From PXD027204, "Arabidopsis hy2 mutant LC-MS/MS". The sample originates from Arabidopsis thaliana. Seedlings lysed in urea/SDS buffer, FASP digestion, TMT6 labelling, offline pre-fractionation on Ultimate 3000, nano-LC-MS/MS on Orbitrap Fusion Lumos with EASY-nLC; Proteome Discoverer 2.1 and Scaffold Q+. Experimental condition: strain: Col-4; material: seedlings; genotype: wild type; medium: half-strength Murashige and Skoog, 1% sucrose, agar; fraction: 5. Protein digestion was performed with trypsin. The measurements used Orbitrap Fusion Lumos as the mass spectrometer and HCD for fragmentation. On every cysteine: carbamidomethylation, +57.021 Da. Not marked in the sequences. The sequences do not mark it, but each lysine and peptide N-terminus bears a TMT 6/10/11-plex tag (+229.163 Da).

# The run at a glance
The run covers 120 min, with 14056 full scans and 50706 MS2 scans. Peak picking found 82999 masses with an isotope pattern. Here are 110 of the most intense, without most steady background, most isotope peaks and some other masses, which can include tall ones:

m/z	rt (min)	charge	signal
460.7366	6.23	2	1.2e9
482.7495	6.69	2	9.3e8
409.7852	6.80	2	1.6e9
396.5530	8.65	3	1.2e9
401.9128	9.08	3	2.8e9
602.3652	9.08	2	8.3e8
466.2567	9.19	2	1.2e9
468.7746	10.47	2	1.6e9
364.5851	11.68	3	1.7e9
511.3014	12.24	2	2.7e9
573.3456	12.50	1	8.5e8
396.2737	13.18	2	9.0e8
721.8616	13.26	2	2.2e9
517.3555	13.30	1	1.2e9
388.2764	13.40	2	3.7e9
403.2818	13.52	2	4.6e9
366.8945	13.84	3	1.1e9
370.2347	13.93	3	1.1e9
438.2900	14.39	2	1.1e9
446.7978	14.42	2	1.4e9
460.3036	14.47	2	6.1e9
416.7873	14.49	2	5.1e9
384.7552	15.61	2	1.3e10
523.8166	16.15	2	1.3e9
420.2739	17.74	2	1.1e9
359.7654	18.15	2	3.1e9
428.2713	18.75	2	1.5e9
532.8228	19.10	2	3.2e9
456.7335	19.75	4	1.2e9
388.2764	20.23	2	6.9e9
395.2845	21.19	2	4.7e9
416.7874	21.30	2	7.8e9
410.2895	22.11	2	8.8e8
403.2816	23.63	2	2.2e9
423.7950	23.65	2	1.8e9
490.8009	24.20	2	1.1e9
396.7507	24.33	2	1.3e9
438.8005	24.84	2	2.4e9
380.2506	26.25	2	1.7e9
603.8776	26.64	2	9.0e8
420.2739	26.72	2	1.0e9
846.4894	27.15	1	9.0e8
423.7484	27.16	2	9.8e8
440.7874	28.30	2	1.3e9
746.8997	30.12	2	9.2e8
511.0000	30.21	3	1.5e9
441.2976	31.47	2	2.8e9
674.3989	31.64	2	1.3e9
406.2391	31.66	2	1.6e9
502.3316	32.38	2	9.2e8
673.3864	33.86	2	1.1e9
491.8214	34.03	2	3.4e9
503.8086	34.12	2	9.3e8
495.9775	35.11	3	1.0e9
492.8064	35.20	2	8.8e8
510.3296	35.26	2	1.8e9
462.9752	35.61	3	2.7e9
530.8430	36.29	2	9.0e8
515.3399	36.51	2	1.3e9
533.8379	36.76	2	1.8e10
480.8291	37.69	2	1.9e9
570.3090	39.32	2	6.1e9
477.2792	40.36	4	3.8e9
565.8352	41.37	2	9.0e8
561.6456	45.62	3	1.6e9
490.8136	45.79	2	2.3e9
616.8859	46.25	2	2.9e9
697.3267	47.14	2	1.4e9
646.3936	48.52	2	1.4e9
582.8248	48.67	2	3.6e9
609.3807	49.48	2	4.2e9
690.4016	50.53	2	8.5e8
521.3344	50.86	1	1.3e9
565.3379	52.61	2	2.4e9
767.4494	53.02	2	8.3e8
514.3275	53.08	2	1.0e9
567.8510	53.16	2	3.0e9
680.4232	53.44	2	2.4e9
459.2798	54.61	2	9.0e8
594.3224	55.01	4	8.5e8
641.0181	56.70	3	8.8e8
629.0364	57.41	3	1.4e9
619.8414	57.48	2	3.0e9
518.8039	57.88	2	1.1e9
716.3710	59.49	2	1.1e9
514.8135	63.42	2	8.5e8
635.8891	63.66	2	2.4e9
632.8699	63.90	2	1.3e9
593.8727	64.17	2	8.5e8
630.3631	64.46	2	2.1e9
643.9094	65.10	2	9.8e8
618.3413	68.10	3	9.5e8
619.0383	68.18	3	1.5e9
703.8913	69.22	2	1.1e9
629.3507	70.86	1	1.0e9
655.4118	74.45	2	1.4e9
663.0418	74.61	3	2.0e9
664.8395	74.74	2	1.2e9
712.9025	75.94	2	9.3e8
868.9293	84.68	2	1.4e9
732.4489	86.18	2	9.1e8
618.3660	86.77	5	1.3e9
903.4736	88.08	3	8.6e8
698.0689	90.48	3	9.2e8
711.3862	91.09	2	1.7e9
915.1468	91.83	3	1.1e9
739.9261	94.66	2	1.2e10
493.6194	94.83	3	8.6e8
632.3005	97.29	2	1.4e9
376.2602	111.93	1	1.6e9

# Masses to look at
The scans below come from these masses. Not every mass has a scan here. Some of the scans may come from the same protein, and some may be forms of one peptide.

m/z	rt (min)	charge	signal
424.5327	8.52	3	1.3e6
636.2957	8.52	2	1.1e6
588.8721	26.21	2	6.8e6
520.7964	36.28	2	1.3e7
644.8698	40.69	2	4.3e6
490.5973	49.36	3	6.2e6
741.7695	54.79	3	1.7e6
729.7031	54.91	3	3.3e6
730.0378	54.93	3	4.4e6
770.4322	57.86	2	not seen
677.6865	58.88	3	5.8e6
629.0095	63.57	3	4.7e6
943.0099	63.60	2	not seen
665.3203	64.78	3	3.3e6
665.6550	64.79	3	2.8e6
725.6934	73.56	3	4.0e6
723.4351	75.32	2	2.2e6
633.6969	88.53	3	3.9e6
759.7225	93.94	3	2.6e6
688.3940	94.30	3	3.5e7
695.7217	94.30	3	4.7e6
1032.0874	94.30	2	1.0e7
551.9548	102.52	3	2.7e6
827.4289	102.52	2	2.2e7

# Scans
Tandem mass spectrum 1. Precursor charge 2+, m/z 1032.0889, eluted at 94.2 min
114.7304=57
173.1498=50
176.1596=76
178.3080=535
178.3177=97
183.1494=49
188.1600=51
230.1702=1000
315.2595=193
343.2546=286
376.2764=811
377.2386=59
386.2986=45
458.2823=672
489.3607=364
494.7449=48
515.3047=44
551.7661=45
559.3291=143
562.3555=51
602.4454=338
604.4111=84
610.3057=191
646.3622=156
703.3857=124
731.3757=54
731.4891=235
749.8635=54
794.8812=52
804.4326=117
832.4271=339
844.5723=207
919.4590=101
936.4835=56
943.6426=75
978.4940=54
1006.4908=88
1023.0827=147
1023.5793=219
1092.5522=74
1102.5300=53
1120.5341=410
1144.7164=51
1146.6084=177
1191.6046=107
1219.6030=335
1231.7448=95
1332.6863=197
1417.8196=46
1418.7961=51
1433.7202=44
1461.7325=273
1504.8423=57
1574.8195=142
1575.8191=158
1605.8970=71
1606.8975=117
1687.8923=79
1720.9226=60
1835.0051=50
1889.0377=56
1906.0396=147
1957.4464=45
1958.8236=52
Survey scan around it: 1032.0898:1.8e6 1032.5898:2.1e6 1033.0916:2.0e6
Top hit: LDTSGESSNVLELIK (99%)
Matched peaks: {"tag ion": 230.17, "a1": 315.26, "b1": 343.25, "y1": 376.28, "b2": 458.28, "y2": 489.36, "b3": 559.33, "y3": 602.45, "b4": 646.36, "b5": 703.39, "y4": 731.49, "a6": 804.43, "b6": 832.43, "y5": 844.57, "b7": 919.46, "y6": 943.64, "a8": 978.49, "b8": 1006.49, "precursor-H2O^2": 1023.08, "precursor-NH3^2": 1023.58, "b9-H2O": 1102.53, "b9": 1120.53, "y8": 1144.72, "a10": 1191.60, "b10": 1219.60, "y9": 1231.74, "b11": 1332.69, "y11": 1417.82, "b12": 1461.73, "y12": 1504.84, "b13": 1574.82, "b13 13C": 1575.82, "y13": 1605.90, "y13 13C": 1606.90, "b14": 1687.89, "y14": 1720.92}

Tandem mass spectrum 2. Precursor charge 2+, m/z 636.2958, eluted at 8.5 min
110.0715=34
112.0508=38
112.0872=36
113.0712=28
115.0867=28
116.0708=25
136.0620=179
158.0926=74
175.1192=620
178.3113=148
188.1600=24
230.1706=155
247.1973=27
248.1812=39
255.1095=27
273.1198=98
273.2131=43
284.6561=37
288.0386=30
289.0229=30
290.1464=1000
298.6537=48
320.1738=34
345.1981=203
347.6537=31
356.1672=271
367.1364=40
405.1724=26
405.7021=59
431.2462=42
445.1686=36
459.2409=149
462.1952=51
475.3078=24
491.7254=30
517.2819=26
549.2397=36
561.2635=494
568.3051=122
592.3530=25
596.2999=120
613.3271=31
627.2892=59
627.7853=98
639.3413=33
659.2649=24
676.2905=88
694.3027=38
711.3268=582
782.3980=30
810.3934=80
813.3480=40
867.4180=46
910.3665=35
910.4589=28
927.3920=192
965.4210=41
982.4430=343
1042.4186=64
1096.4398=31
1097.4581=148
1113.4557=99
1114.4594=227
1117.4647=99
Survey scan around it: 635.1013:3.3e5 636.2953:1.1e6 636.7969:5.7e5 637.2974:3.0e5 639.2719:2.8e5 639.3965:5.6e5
Top hit: DNHDVGDDR (99%)
Matched peaks: {"imm(H)": 110.07, "imm(R-NH3)": 112.09, "y1-NH3": 158.09, "y1": 175.12, "tag ion": 230.17, "y2-NH3": 273.12, "y2": 290.15, "b1": 345.20, "b4-NH3^2": 347.65, "b4^2": 356.17, "int. NHD": 367.14, "y3": 405.17, "b5^2": 405.70, "a2": 431.25, "y4-NH3": 445.17, "b2": 459.24, "y4": 462.20, "b7^2": 491.73, "b8^2": 549.24, "y5": 561.26, "a3": 568.31, "b3": 596.30, "precursor-H2O^2": 627.29, "precursor-NH3^2": 627.79, "y6-NH3": 659.26, "y6": 676.29, "b4-NH3": 694.30, "b4": 711.33, "a5": 782.40, "b5": 810.39, "y7": 813.35, "b6": 867.42, "y8-NH3": 910.37, "y8": 927.39, "b7-NH3": 965.42, "b7": 982.44}

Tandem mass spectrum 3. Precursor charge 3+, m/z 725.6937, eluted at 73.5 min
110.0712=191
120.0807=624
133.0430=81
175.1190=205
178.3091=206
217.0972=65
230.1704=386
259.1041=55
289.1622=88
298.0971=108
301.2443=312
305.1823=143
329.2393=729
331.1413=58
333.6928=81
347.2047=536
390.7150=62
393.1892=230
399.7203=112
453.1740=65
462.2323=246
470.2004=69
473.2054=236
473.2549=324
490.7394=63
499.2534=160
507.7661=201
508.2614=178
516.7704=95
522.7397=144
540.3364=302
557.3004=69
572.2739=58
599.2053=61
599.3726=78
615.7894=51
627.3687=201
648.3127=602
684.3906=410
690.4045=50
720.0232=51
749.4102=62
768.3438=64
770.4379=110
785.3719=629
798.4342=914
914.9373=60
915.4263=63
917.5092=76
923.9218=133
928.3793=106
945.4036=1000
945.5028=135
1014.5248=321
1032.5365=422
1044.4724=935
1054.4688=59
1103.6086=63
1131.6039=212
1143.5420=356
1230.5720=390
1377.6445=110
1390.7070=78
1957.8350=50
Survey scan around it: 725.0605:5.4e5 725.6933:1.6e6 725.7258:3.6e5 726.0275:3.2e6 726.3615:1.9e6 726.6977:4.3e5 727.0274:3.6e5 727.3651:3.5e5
Top hit: VPNSGNFSVVCHWDATR (99%)
Matched peaks: {"imm(H)": 110.07, "imm(F)": 120.08, "imm(C(cam))": 133.04, "y1": 175.12, "tag ion": 230.17, "int. NSG": 259.10, "int. CH": 298.10, "a1": 301.24, "b1": 329.24, "y3": 347.20, "y6^2": 393.19, "y4": 462.23, "int. PNSGN": 470.20, "y7^2": 473.21, "y8^2": 522.74, "b3": 540.34, "y9^2": 572.27, "int. CHWD": 599.21, "a4": 599.37, "y10^2": 615.79, "b4": 627.37, "y5": 648.31, "b5": 684.39, "precursor-NH3^3": 720.02, "y6-NH3": 768.34, "a6": 770.44, "y6": 785.37, "b6": 798.43, "b14^2": 914.94, "a7": 917.51, "y16^2": 923.92, "y7-NH3": 928.38, "y7": 945.40, "b7": 945.50, "b8-H2O": 1014.52, "b8": 1032.54, "y8": 1044.47, "a9": 1103.61, "b9": 1131.60, "y9": 1143.54, "y10": 1230.57, "y11": 1377.64, "b11": 1390.71}

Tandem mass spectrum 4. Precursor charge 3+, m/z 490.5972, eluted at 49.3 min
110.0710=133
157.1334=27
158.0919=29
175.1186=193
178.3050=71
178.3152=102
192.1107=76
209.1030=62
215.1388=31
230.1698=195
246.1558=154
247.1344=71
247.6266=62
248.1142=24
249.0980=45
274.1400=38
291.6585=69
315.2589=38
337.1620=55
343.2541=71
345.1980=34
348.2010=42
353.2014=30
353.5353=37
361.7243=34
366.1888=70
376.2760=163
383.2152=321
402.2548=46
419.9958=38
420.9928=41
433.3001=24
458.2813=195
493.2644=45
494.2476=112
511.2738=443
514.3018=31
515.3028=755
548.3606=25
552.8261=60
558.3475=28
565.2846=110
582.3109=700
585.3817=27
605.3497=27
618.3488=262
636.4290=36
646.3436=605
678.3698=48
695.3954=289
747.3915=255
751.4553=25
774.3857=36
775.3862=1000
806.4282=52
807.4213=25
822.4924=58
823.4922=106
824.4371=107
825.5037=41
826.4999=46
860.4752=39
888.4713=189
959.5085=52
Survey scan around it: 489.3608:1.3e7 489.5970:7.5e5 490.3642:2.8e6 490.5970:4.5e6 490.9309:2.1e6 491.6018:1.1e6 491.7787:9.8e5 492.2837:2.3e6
Top hit: LDGMELAQHAR (99%)
Matched peaks: {"imm(H)": 110.07, "y1-NH3": 158.09, "y1": 175.12, "y3^2": 192.11, "int. HA": 209.10, "tag ion": 230.17, "y2": 246.16, "y4-NH3^2": 247.63, "y5^2": 291.66, "a1": 315.26, "int. AQH": 337.16, "b1": 343.25, "y6^2": 348.20, "y3-NH3": 366.19, "y3": 383.22, "b2": 458.28, "y4-H2O": 493.26, "y4-NH3": 494.25, "y4": 511.27, "b3": 515.30, "y5-NH3": 565.28, "y5": 582.31, "a4": 618.35, "b4": 646.34, "y6-NH3": 678.37, "y6": 695.40, "a5": 747.39, "b5": 775.39, "y7-H2O": 806.43, "y7": 824.44, "a6": 860.48, "b6": 888.47, "b7": 959.51}

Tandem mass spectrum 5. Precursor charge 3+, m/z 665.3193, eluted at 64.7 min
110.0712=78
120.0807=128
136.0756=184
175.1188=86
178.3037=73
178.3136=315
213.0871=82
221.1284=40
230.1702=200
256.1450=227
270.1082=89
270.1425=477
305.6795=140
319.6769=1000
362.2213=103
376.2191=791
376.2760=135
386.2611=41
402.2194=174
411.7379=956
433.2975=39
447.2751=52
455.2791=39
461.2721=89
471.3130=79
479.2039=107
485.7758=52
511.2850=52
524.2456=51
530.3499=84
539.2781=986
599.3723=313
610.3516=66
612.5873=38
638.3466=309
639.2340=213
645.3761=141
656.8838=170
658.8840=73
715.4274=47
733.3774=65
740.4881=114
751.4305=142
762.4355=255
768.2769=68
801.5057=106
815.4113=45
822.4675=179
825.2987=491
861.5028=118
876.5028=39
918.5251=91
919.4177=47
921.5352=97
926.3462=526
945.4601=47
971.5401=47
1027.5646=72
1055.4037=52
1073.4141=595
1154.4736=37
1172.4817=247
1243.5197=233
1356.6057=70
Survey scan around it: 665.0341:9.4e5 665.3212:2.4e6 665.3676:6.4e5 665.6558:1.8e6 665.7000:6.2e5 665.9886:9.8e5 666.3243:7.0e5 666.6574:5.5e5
Top hit: GDHVLAVFTGECGSCR (99%)
Matched peaks: {"imm(H)": 110.07, "imm(F)": 120.08, "y1": 175.12, "tag ion": 230.17, "b3^2": 270.14, "b4^2": 319.68, "b5^2": 376.22, "b2": 402.22, "b6^2": 411.74, "b7^2": 461.27, "y4": 479.20, "a3": 511.29, "b3": 539.28, "a4": 610.35, "b4": 638.35, "y5": 639.23, "b5": 751.43, "y6": 768.28, "b6": 822.47, "y7": 825.30, "b7": 921.54, "y8": 926.35, "y9-H2O": 1055.40, "y9": 1073.41, "y10-H2O": 1154.47, "y10": 1172.48, "y11": 1243.52, "y12": 1356.61}

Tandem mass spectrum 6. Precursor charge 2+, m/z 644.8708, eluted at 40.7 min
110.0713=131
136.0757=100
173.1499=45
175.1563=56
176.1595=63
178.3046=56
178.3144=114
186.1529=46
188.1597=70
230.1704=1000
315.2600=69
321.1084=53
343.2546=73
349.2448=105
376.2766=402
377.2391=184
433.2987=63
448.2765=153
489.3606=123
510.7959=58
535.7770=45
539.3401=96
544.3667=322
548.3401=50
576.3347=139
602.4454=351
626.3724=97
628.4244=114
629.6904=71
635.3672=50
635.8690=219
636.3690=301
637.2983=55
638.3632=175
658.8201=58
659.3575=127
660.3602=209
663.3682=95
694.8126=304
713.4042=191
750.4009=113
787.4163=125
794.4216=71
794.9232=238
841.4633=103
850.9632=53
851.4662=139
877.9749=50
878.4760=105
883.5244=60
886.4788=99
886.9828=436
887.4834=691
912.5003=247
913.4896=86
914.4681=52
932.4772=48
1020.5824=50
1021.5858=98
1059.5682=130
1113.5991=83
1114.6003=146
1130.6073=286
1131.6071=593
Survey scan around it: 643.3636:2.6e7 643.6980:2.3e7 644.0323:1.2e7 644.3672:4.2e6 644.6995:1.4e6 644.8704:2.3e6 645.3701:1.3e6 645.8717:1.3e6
Top hit: FAQSSYK (99%)
Matched peaks: {"imm(Y)": 136.08, "tag ion": 230.17, "a1": 349.24, "y1": 376.28, "b1": 377.24, "b2": 448.28, "y2": 539.34, "a3": 548.34, "b3": 576.33, "y3": 626.37, "precursor-H2O^2": 635.87, "precursor-H2O^2 13C": 636.37, "b4": 663.37, "y4": 713.40, "b5": 750.40, "y5": 841.46, "y6": 912.50}

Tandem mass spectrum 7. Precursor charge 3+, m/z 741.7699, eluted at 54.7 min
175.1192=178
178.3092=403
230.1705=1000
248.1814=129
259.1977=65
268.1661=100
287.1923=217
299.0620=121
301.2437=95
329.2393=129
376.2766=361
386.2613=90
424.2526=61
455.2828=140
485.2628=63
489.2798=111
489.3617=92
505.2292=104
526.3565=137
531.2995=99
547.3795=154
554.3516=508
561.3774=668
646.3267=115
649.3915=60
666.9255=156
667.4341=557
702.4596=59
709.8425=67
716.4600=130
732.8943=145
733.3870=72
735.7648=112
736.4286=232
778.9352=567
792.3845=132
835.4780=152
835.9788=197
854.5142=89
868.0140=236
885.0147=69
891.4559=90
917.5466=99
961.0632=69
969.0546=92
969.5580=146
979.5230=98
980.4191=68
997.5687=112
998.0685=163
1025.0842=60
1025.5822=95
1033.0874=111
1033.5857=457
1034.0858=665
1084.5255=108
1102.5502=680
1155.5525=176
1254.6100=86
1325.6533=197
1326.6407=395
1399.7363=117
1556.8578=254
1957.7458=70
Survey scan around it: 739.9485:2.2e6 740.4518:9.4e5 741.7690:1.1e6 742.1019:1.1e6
Top hit: GPAVLPKPNVSSEVSQR (99%)
Matched peaks: {"y1": 175.12, "tag ion": 230.17, "a1": 259.20, "int. PAV": 268.17, "b1": 287.19, "b3": 455.28, "y4": 489.28, "a4": 526.36, "b4": 554.35, "b7^2": 561.38, "b9^2": 666.93, "b5": 667.43, "b10^2": 716.46, "precursor-H2O^3": 735.76, "y12^2": 778.94, "y7": 792.38, "y13^2": 835.48, "y13^2 13C": 835.98, "b13^2": 868.01, "y14^2": 885.01, "y8": 891.46, "b14^2": 917.55, "b15^2": 961.06, "y16^2": 969.05, "y16^2 13C": 969.56, "b16^2": 1025.08, "b16^2 13C": 1025.58, "y10": 1102.55, "y12": 1556.86}

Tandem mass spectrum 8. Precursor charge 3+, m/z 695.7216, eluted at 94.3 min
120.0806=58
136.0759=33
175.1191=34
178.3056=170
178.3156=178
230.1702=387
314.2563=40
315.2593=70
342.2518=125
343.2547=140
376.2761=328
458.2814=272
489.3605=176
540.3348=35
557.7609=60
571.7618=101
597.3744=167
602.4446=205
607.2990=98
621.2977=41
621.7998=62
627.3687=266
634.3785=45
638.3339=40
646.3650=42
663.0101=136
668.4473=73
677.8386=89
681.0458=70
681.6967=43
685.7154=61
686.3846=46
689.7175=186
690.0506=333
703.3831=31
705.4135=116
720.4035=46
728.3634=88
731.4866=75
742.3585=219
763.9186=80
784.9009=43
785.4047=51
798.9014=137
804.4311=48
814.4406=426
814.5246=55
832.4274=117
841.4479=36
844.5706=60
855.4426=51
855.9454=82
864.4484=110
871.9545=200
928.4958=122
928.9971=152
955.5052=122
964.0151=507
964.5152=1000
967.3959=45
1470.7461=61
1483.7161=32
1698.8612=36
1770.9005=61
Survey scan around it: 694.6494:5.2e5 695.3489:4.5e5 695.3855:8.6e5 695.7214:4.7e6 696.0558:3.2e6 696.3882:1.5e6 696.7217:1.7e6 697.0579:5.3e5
Top hit: none found

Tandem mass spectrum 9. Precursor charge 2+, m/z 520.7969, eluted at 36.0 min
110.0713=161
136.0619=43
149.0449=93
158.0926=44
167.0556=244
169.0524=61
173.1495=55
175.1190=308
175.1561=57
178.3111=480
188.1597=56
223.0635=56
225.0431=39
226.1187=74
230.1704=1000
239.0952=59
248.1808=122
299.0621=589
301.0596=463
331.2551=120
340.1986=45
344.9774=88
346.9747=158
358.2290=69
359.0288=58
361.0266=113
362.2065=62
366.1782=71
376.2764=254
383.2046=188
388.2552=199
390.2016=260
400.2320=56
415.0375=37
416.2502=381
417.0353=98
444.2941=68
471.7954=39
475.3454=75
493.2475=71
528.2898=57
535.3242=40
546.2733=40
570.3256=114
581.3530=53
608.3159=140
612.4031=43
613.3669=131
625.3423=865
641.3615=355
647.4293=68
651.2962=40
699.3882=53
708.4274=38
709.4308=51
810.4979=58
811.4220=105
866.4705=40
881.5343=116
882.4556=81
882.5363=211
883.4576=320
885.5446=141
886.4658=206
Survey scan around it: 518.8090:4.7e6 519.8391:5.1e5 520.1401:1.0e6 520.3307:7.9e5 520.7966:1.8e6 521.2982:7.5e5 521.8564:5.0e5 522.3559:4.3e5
Top hit: WPGAPQR (95%)
Matched peaks: {"y1-NH3": 158.09, "y1": 175.12, "int. PGA": 226.12, "tag ion": 230.17, "y3-NH3": 383.20, "a1": 388.26, "y3": 400.23, "b1": 416.25, "y5": 528.29, "b3": 570.33, "y6-NH3": 608.32, "a4": 613.37, "y6": 625.34, "b4": 641.36, "b6": 866.47}

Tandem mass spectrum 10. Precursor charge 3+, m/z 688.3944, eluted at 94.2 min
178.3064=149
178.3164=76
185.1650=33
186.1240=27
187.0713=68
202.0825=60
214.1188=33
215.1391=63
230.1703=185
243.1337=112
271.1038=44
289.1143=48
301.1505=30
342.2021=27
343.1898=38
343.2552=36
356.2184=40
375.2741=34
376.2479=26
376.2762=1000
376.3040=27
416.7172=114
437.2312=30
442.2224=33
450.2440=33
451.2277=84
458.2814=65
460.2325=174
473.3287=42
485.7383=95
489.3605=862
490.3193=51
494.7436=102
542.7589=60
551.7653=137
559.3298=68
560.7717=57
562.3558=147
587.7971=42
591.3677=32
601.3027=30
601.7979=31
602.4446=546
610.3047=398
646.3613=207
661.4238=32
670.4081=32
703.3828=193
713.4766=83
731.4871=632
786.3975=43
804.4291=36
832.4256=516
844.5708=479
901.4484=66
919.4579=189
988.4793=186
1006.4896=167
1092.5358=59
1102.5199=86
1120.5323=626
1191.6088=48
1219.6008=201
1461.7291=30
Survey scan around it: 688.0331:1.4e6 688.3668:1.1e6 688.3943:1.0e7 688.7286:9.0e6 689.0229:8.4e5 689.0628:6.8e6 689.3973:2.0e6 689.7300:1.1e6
The same neutral mass as scan 1, in a different charge state and at about the same time. Shared peaks include that scan's b9, b10, b12, y1, y2, y3, y4 and y5.
Top hit: LDTSGESSNVLELIK (99%)
Matched peaks: {"int. NV-CO": 186.12, "int. GE": 187.07, "int. SN": 202.08, "int. NV": 214.12, "int. LE-CO": 215.14, "tag ion": 230.17, "int. LE": 243.13, "int. SSN-H2O": 271.10, "int. SSN": 289.11, "int. SNV": 301.15, "int. VLE": 342.20, "b1": 343.26, "int. LEL": 356.22, "y1": 376.28, "b2": 458.28, "y2": 489.36, "b3": 559.33, "y3": 602.44, "b4": 646.36, "b5": 703.38, "y4-H2O": 713.48, "y4": 731.49, "a6": 804.43, "b6": 832.43, "y5": 844.57, "b7-H2O": 901.45, "b7": 919.46, "b8-H2O": 988.48, "b8": 1006.49, "a9": 1092.54, "b9-H2O": 1102.52, "b9": 1120.53, "a10": 1191.61, "b10": 1219.60, "b12": 1461.73}

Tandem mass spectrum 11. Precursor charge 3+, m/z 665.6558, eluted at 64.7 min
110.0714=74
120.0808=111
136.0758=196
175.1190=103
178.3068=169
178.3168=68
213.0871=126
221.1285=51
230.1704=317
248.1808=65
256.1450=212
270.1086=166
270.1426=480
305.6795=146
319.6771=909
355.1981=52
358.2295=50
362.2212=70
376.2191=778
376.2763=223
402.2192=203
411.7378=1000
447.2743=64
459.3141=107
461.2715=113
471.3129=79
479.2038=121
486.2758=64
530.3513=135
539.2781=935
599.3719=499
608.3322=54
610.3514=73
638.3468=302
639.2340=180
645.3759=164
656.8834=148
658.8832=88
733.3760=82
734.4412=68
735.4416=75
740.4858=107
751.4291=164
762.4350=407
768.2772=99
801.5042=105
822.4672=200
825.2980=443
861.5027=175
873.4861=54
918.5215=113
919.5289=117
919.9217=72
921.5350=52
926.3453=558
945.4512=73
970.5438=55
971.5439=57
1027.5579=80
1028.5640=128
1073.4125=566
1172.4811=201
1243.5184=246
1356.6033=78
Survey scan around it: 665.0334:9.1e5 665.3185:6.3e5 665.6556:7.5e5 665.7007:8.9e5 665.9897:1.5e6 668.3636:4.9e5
Top hit: GDHVLAVFTGECGSCR via the M+1 peak (99%)
Matched peaks: {"imm(H)": 110.07, "imm(F)": 120.08, "y1": 175.12, "tag ion": 230.17, "b3^2": 270.14, "b4^2": 319.68, "b5^2": 376.22, "b2": 402.22, "b6^2": 411.74, "b7^2": 461.27, "y4": 479.20, "b3": 539.28, "a4": 610.35, "b4": 638.35, "y5": 639.23, "b5": 751.43, "y6": 768.28, "b6": 822.47, "y7": 825.30, "b7": 921.54, "y8": 926.35, "y9": 1073.41, "y10": 1172.48, "y11": 1243.52, "y12": 1356.60}

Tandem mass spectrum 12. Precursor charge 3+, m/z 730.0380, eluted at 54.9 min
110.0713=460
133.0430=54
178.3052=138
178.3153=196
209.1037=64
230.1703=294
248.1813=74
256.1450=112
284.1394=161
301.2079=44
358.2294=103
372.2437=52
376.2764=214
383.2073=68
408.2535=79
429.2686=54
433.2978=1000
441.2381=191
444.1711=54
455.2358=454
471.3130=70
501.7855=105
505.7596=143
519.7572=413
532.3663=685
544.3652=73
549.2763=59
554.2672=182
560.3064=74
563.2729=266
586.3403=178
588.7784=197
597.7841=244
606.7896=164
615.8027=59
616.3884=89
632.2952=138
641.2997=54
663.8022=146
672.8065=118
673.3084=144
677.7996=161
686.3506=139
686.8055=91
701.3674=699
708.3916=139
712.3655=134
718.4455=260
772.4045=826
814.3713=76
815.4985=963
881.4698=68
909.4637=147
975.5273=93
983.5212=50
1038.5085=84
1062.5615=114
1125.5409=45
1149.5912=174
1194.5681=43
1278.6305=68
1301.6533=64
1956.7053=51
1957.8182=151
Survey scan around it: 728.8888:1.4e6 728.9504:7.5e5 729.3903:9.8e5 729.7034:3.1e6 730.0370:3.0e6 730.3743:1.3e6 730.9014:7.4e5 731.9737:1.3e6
Top hit: QLDDAHESSCPWVGK via the M+1 peak (99%)
Matched peaks: {"imm(H)": 110.07, "imm(C(cam))": 133.04, "int. AH": 209.10, "tag ion": 230.17, "int. PW-CO": 256.15, "int. PW": 284.14, "b1": 358.23, "y1": 376.28, "int. PWV": 383.21, "y5^2": 408.25, "y2": 433.30, "int. CPW": 444.17, "b6^2": 455.24, "b2": 471.31, "b7^2": 519.76, "y3": 532.37, "b8-H2O^2": 554.27, "b8^2": 563.27, "b3": 586.34, "b9-H2O^2": 597.78, "b9^2": 606.79, "b10-H2O^2": 677.80, "b10^2": 686.81, "b4": 701.37, "y4": 718.45, "b5": 772.40, "y5": 815.50, "a6": 881.47, "b6": 909.46, "y6": 975.53, "b7": 1038.51, "y7": 1062.56, "b8": 1125.54, "y8": 1149.59, "b9-H2O": 1194.57, "y9": 1278.63}

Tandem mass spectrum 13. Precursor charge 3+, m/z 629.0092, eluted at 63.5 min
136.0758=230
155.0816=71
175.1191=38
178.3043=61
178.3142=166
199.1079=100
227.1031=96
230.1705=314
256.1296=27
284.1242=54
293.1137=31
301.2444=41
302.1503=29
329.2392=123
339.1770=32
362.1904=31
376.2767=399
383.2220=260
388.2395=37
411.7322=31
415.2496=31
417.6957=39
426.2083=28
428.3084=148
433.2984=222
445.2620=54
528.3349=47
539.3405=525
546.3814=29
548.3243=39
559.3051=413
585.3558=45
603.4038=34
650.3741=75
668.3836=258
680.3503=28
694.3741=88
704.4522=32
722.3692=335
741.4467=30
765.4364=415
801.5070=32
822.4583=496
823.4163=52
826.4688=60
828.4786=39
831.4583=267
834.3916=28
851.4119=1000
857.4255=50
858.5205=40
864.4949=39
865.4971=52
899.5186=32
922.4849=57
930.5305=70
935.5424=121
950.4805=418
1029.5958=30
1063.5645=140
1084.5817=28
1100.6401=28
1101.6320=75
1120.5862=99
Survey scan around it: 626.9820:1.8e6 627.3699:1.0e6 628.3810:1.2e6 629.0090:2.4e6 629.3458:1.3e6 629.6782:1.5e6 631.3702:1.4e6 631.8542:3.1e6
Top hit: ASGNYEVLGPEYK (99%)
Matched peaks: {"imm(Y)": 136.08, "int. GP": 155.08, "int. PE-CO": 199.11, "int. PE": 227.10, "tag ion": 230.17, "int. GPE": 284.12, "int. YE": 293.11, "y1": 376.28, "y4^2": 383.22, "b2": 388.24, "y5^2": 411.73, "b3": 445.26, "y2": 539.34, "b4": 559.31, "y3-H2O": 650.37, "y3": 668.38, "a5": 694.37, "b5": 722.37, "y4": 765.44, "y5": 822.46, "a6": 823.42, "b6-NH3": 834.39, "b6": 851.41, "a7": 922.48, "y6": 935.54, "b7": 950.48, "b8": 1063.56, "b9": 1120.59}

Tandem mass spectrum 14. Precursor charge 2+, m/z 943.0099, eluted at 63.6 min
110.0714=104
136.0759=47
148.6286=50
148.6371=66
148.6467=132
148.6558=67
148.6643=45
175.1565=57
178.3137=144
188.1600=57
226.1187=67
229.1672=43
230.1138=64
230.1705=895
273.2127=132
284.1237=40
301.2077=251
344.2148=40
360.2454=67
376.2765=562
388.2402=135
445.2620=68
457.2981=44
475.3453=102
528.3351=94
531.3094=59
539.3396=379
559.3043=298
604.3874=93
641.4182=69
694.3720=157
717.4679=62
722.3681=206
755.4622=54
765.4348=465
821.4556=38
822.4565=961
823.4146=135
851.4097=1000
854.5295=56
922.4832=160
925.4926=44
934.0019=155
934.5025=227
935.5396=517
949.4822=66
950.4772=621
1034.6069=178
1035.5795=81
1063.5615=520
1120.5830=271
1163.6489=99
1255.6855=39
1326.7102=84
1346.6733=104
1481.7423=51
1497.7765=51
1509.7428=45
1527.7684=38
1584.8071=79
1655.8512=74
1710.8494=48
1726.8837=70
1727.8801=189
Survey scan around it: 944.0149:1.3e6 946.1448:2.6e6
The same neutral mass as scan 13, in a different charge state and at about the same time. Recurring here: scan 13's b7, b8, b9, y1, y2, y4, y5 and y6.
Top hit: ASGNYEVLGPEYK (99%)
Matched peaks: {"imm(Y)": 136.08, "tag ion": 230.17, "a1": 273.21, "int. GPE": 284.12, "b1": 301.21, "a2": 360.25, "y1": 376.28, "b2": 388.24, "b3": 445.26, "a4": 531.31, "y2": 539.34, "b4": 559.30, "a5": 694.37, "b5": 722.37, "y4": 765.43, "y5": 822.46, "a6": 823.41, "b6": 851.41, "a7": 922.48, "precursor-H2O^2": 934.00, "precursor-NH3^2": 934.50, "y6": 935.54, "b7": 950.48, "y7": 1034.61, "b8": 1063.56, "b9": 1120.58, "y8": 1163.65, "y9": 1326.71, "b11": 1346.67, "a12": 1481.74, "y11": 1497.78, "b12": 1509.74, "y12": 1584.81}

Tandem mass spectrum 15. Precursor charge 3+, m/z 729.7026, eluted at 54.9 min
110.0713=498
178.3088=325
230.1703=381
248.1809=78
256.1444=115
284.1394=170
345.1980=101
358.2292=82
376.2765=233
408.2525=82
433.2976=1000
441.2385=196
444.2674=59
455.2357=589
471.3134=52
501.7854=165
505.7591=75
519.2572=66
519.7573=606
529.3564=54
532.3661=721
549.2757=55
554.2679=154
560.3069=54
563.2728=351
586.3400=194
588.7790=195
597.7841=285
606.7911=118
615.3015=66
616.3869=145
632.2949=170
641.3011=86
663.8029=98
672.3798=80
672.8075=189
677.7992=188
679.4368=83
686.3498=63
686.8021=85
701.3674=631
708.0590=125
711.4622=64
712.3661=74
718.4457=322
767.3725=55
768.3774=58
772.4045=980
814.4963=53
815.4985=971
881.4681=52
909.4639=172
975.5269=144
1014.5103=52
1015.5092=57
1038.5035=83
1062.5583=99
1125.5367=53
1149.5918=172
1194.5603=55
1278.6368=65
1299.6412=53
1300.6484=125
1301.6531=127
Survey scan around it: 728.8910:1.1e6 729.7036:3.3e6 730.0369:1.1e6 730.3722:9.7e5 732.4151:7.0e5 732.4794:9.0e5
Top hit: QLDDAHESSCPWVGK (99%)
Matched peaks: {"imm(H)": 110.07, "tag ion": 230.17, "int. PW-CO": 256.14, "int. PW": 284.14, "b1": 358.23, "y1": 376.28, "y5^2": 408.25, "y2": 433.30, "b6^2": 455.24, "b2": 471.31, "b7^2": 519.76, "y3": 532.37, "b8-H2O^2": 554.27, "b8^2": 563.27, "b3": 586.34, "b9-H2O^2": 597.78, "b9^2": 606.79, "b10-H2O^2": 677.80, "b10^2": 686.80, "b4": 701.37, "y4": 718.45, "b5": 772.40, "y5": 815.50, "a6": 881.47, "b6": 909.46, "y6": 975.53, "b7": 1038.50, "y7": 1062.56, "b8": 1125.54, "y8": 1149.59, "b9-H2O": 1194.56, "y9": 1278.64}

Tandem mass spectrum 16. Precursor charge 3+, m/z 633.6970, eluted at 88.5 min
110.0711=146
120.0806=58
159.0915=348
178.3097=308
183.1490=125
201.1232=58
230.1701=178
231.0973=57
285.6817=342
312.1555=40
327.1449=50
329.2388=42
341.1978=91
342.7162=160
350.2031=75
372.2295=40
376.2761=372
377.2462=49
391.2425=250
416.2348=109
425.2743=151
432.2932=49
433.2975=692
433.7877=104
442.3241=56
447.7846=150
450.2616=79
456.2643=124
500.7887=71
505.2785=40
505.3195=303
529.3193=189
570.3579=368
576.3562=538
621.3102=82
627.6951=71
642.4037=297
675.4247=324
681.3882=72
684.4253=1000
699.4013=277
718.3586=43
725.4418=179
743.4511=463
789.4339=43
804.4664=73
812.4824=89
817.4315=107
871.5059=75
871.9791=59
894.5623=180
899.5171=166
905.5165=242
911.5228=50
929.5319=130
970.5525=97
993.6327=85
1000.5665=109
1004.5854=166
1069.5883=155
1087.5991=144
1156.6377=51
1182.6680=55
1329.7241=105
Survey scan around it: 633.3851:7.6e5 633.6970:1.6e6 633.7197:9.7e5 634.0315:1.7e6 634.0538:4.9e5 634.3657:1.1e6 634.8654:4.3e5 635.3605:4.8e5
Top hit: ADIITWASLEHGK (99%)
Matched peaks: {"imm(H)": 110.07, "imm(W)": 159.09, "int. SL": 201.12, "tag ion": 230.17, "y3^2": 285.68, "y4-H2O^2": 341.20, "y4^2": 350.20, "y1": 376.28, "b2": 416.23, "y2": 433.30, "y6^2": 450.26, "b3": 529.32, "y3": 570.36, "precursor-H2O^3": 627.70, "b4": 642.40, "y4-H2O": 681.39, "y4": 699.40, "b5-H2O": 725.44, "b5": 743.45, "y5": 812.48, "y6": 899.52, "b6-H2O": 911.52, "b6": 929.53, "y7": 970.55, "b7": 1000.57, "b8-H2O": 1069.59, "b8": 1087.60, "y8": 1156.64, "b9-H2O": 1182.67, "b10": 1329.72}
Probably co-isolated: VLQNPIVTEVAEK, charge 3, m/z 633.39; its peaks: b2 442.32, y2 505.32, y3 576.36, y4 675.42, b4 684.43, y5 804.47, b6 894.56, y6 905.52, b7 993.63, y7 1004.59

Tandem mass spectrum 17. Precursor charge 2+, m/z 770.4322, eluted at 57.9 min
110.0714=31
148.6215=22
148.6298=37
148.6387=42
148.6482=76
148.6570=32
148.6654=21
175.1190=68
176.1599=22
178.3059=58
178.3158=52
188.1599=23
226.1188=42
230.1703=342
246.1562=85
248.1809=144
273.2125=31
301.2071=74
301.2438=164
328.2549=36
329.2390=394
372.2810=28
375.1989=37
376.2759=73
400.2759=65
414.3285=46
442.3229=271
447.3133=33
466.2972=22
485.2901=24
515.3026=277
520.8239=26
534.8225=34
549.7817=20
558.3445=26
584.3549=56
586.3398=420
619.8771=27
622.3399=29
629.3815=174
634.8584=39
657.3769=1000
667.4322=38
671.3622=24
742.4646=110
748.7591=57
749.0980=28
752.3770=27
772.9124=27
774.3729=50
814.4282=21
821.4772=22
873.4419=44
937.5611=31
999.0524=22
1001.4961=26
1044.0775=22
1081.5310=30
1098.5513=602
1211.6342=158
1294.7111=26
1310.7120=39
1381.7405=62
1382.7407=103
Top hit: VIPQVGNVEEAR (90%)
Matched peaks: {"y1": 175.12, "tag ion": 230.17, "y2": 246.16, "a1": 301.24, "b1": 329.24, "y3": 375.20, "a2": 414.33, "b2": 442.32, "y10^2": 549.78, "b4": 667.43, "y7": 774.37, "y8": 873.44, "b7": 937.56, "y9": 1001.50, "y10-NH3": 1081.53, "y10": 1098.55, "y11": 1211.63, "b10": 1294.71}

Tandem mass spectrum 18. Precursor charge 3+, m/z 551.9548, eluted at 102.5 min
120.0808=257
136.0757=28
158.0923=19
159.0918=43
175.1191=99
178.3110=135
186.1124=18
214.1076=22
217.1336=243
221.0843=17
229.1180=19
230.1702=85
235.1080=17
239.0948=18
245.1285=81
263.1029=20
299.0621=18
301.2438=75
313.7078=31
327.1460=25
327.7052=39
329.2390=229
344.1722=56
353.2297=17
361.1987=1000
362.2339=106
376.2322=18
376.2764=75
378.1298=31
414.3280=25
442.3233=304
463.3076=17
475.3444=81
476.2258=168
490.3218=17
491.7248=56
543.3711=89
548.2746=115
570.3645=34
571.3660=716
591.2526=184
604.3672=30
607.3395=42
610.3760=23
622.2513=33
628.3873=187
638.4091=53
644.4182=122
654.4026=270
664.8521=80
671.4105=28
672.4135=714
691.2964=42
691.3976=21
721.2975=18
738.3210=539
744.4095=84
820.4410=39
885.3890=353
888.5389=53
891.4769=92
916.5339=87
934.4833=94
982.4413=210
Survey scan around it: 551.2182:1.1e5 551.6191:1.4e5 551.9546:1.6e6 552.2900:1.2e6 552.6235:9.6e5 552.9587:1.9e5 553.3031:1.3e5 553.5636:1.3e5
Top hit: VLETPFFDDWR (99%)
Matched peaks: {"imm(F)": 120.08, "y1-NH3": 158.09, "imm(W)": 159.09, "y1": 175.12, "int. PF-CO": 217.13, "tag ion": 230.17, "int. FD-CO": 235.11, "int. PF": 245.13, "int. FD": 263.10, "a1": 301.24, "b1": 329.24, "y2-NH3": 344.17, "y2": 361.20, "int. FDD": 378.13, "a2": 414.33, "b2": 442.32, "y3": 476.23, "y7^2": 491.72, "a3": 543.37, "b3": 571.37, "y4": 591.25, "int. PFFDD": 622.25, "a4": 644.42, "b4-H2O": 654.40, "b4": 672.41, "y5-NH3": 721.30, "y5": 738.32, "y6": 885.39, "a6": 888.54, "b6": 916.53, "y7": 982.44}

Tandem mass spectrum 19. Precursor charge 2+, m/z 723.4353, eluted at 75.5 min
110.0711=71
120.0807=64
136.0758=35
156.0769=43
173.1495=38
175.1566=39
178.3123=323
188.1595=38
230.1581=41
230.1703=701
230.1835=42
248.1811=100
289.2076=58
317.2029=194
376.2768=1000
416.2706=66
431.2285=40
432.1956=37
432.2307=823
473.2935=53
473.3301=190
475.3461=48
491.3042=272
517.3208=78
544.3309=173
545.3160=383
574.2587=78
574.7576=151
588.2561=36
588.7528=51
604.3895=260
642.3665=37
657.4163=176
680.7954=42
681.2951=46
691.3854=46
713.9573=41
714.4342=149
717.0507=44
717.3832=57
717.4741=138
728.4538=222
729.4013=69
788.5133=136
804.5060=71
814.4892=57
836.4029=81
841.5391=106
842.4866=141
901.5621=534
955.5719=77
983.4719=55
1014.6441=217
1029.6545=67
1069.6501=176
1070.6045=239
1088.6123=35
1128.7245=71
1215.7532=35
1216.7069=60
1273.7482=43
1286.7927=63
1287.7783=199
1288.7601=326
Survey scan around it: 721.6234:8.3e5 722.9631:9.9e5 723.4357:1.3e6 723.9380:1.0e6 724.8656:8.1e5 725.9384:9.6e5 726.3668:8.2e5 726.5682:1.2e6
Top hit: SDLPSLIDK (99%)
Matched peaks: {"tag ion": 230.17, "a1": 289.21, "b1": 317.20, "y1": 376.28, "b2": 432.23, "y2-H2O": 473.29, "y2": 491.30, "a3": 517.32, "b3": 545.32, "y3": 604.39, "b4": 642.37, "precursor-H2O^2": 714.43, "y4": 717.47, "b5": 729.40, "y5": 804.51, "a6": 814.49, "b6": 842.49, "y6": 901.56, "b7": 955.57, "y7": 1014.64, "b8": 1070.60}

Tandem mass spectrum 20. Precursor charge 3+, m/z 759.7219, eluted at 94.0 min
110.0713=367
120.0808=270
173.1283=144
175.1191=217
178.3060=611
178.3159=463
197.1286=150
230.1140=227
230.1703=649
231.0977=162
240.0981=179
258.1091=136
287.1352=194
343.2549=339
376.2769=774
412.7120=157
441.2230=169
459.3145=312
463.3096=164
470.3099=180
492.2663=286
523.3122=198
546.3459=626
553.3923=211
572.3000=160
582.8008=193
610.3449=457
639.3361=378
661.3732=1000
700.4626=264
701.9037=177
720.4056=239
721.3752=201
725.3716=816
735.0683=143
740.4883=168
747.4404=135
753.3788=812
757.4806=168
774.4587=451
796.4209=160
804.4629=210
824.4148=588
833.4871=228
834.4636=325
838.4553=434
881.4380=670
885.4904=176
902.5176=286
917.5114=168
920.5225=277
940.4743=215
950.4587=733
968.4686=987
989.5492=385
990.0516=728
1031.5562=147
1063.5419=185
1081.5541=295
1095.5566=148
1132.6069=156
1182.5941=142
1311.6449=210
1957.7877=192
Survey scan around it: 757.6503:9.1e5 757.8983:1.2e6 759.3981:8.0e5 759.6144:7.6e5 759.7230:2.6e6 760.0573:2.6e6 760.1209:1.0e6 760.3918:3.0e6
Top hit: DFFNAGSLTEQLDSM(+15.99)K (99%)
Matched peaks: {"imm(F)": 120.08, "tag ion": 230.17, "y1": 376.28, "y2-CH4SO": 459.31, "b2": 492.27, "y2": 523.31, "y3-CH4SO": 546.35, "y3": 610.34, "b3": 639.34, "y4-CH4SO": 661.37, "y4": 725.37, "b4": 753.38, "y5-CH4SO": 774.46, "a5": 796.42, "b5": 824.41, "y5": 838.46, "b6": 881.44, "y6-CH4SO": 902.52, "a7": 940.47, "b7-H2O": 950.46, "b7": 968.47, "y7-CH4SO": 1031.56, "b8-H2O": 1063.54, "b8": 1081.55, "y7": 1095.56, "y8-CH4SO": 1132.61, "b9": 1182.59, "b10": 1311.64}

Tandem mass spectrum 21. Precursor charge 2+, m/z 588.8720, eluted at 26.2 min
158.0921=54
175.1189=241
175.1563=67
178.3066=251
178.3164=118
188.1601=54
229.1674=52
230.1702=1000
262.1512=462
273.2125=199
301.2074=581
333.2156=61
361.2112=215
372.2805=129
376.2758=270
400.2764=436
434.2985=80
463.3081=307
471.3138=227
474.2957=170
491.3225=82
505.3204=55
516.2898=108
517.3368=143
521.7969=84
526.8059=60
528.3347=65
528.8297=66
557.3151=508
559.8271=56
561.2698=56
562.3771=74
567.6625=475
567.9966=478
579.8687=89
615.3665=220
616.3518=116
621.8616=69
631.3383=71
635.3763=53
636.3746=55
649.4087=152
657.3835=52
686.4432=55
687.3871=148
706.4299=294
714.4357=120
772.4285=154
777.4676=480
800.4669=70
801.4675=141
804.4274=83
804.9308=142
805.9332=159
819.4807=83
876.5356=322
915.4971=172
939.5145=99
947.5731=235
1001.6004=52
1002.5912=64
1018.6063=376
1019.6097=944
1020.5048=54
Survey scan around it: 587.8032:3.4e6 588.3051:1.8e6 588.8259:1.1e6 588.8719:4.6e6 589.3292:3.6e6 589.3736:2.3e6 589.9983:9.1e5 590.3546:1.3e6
Top hit: AVAGSVSK (99%)
Matched peaks: {"tag ion": 230.17, "a1": 273.21, "b1": 301.21, "a2": 372.28, "y1": 376.28, "b2": 400.28, "y2": 463.31, "b3": 471.31, "b4": 528.33, "y3": 562.38, "precursor-H2O^2": 579.87, "b5": 615.37, "y4": 649.41, "a6": 686.44, "y5": 706.43, "b6": 714.44, "y6": 777.47, "b7": 801.47, "y7": 876.54}

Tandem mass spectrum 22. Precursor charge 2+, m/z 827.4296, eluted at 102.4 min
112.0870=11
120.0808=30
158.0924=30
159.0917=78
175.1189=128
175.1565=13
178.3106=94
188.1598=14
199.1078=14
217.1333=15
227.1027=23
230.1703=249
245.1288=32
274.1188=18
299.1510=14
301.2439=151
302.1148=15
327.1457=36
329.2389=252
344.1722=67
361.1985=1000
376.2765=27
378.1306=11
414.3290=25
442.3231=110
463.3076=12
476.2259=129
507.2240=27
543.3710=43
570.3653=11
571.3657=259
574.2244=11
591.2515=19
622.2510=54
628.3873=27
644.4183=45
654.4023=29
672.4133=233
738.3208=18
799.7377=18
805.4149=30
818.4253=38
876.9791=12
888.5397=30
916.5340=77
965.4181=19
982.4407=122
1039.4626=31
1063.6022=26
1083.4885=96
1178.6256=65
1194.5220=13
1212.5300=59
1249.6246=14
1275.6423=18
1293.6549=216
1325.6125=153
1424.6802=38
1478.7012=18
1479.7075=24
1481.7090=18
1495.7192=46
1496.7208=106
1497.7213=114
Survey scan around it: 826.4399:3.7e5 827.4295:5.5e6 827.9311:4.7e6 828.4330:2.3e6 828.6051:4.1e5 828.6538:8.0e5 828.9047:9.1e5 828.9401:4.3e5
The same neutral mass as scan 18, at another charge and at about the same time. The peaks in common include that scan's b4, b6, y1, y2, y3, y4, y5 and y7.
Top hit: VLETPFFDDWR (99%)
Matched peaks: {"imm(R-NH3)": 112.09, "imm(F)": 120.08, "y1-NH3": 158.09, "imm(W)": 159.09, "y1": 175.12, "int. TP": 199.11, "int. PF-CO": 217.13, "tag ion": 230.17, "int. PF": 245.13, "int. DW-CO": 274.12, "a1": 301.24, "int. DW": 302.11, "b1": 329.24, "y2-NH3": 344.17, "y2": 361.20, "int. FDD": 378.13, "a2": 414.33, "b2": 442.32, "y3": 476.23, "int. PFFD": 507.22, "a3": 543.37, "b3": 571.37, "y4-NH3": 574.22, "y4": 591.25, "int. PFFDD": 622.25, "a4": 644.42, "b4-H2O": 654.40, "b4": 672.41, "y5": 738.32, "precursor-H2O^2": 818.43, "a6": 888.54, "b6": 916.53, "y7-NH3": 965.42, "y7": 982.44, "b7": 1063.60, "y8": 1083.49, "b8": 1178.63, "y9-H2O": 1194.52, "y9": 1212.53, "b9-H2O": 1275.64, "b9": 1293.65, "y10": 1325.61}

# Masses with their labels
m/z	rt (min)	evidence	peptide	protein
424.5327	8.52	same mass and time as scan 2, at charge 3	DNHDVGDDR	GWD3
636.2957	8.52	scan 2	DNHDVGDDR	GWD3
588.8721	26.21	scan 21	AVAGSVSK	AHL
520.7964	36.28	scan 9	WPGAPQR	Uncharacterized protein (A0A654GDX4)
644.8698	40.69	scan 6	FAQSSYK	AHL
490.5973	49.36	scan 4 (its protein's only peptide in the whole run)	LDGMELAQHAR	hypothetical protein (A0A7G2ERH4) (rests on one peptide)
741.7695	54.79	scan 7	GPAVLPKPNVSSEVSQR	SGT1A
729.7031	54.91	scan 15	QLDDAHESSCPWVGK	Uncharacterized protein (A0A654EBN1)
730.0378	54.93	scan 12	QLDDAHESSCPWVGK via the M+1 peak	Uncharacterized protein (A0A654EBN1)
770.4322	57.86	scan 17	VIPQVGNVEEAR	Uncharacterized protein (A0A654GDX4)
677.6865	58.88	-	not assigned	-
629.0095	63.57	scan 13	ASGNYEVLGPEYK	Uncharacterized protein (A0A654EBN1)
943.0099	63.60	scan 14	ASGNYEVLGPEYK	Uncharacterized protein (A0A654EBN1)
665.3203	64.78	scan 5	GDHVLAVFTGECGSCR	At5g24760
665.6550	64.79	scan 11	GDHVLAVFTGECGSCR via the M+1 peak	At5g24760
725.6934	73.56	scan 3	VPNSGNFSVVCHWDATR	GWD3
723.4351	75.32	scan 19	SDLPSLIDK	At5g24760
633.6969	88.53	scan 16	ADIITWASLEHGK	SGT1A
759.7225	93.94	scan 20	DFFNAGSLTEQLDSM(+15.99)K	GWD3
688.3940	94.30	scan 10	LDTSGESSNVLELIK	GWD3
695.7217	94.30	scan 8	not assigned	-
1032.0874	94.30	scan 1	LDTSGESSNVLELIK	GWD3
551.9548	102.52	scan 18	VLETPFFDDWR	Uncharacterized protein (A0A654GDX4)
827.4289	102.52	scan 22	VLETPFFDDWR	Uncharacterized protein (A0A654GDX4)

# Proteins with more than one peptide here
- Scans 1, 2, 3, 10 and 20: 4 peptides of Phosphoglucan, water dikinase, chloroplastic (GWD3, Q6ZY51). These scans cover residues 152-168, 191-199, 434-449 and 470-484 of its 1196 residues.
- Scans 5, 11 and 19: 2 peptides of Alcohol dehydrogenase-like 6 (At5g24760, Q8LEB2). These scans cover residues 91-106 and 331-339 of its 381 residues.
- Scans 6 and 21: 2 peptides of 3',5'-bisphosphate nucleotidase AHL (AHL, Q38945). These scans cover residues 199-206 and 299-305 of its 373 residues.
- Scans 7 and 16: 2 peptides of Protein SGT1 homolog A (SGT1A, Q9SUR9). These scans cover residues 229-258 of its 350 residues.
- Scans 9, 17, 18 and 22: 3 peptides of Uncharacterized protein (At5g64250, A0A654GDX4). These scans cover residues 111-122 and 229-246 of its 333 residues.
- Scans 12, 13, 14 and 15: 2 peptides of Uncharacterized protein (AN1_LOCUS1855, A0A654EBN1). These scans cover residues 159-173 and 321-333 of its 958 residues.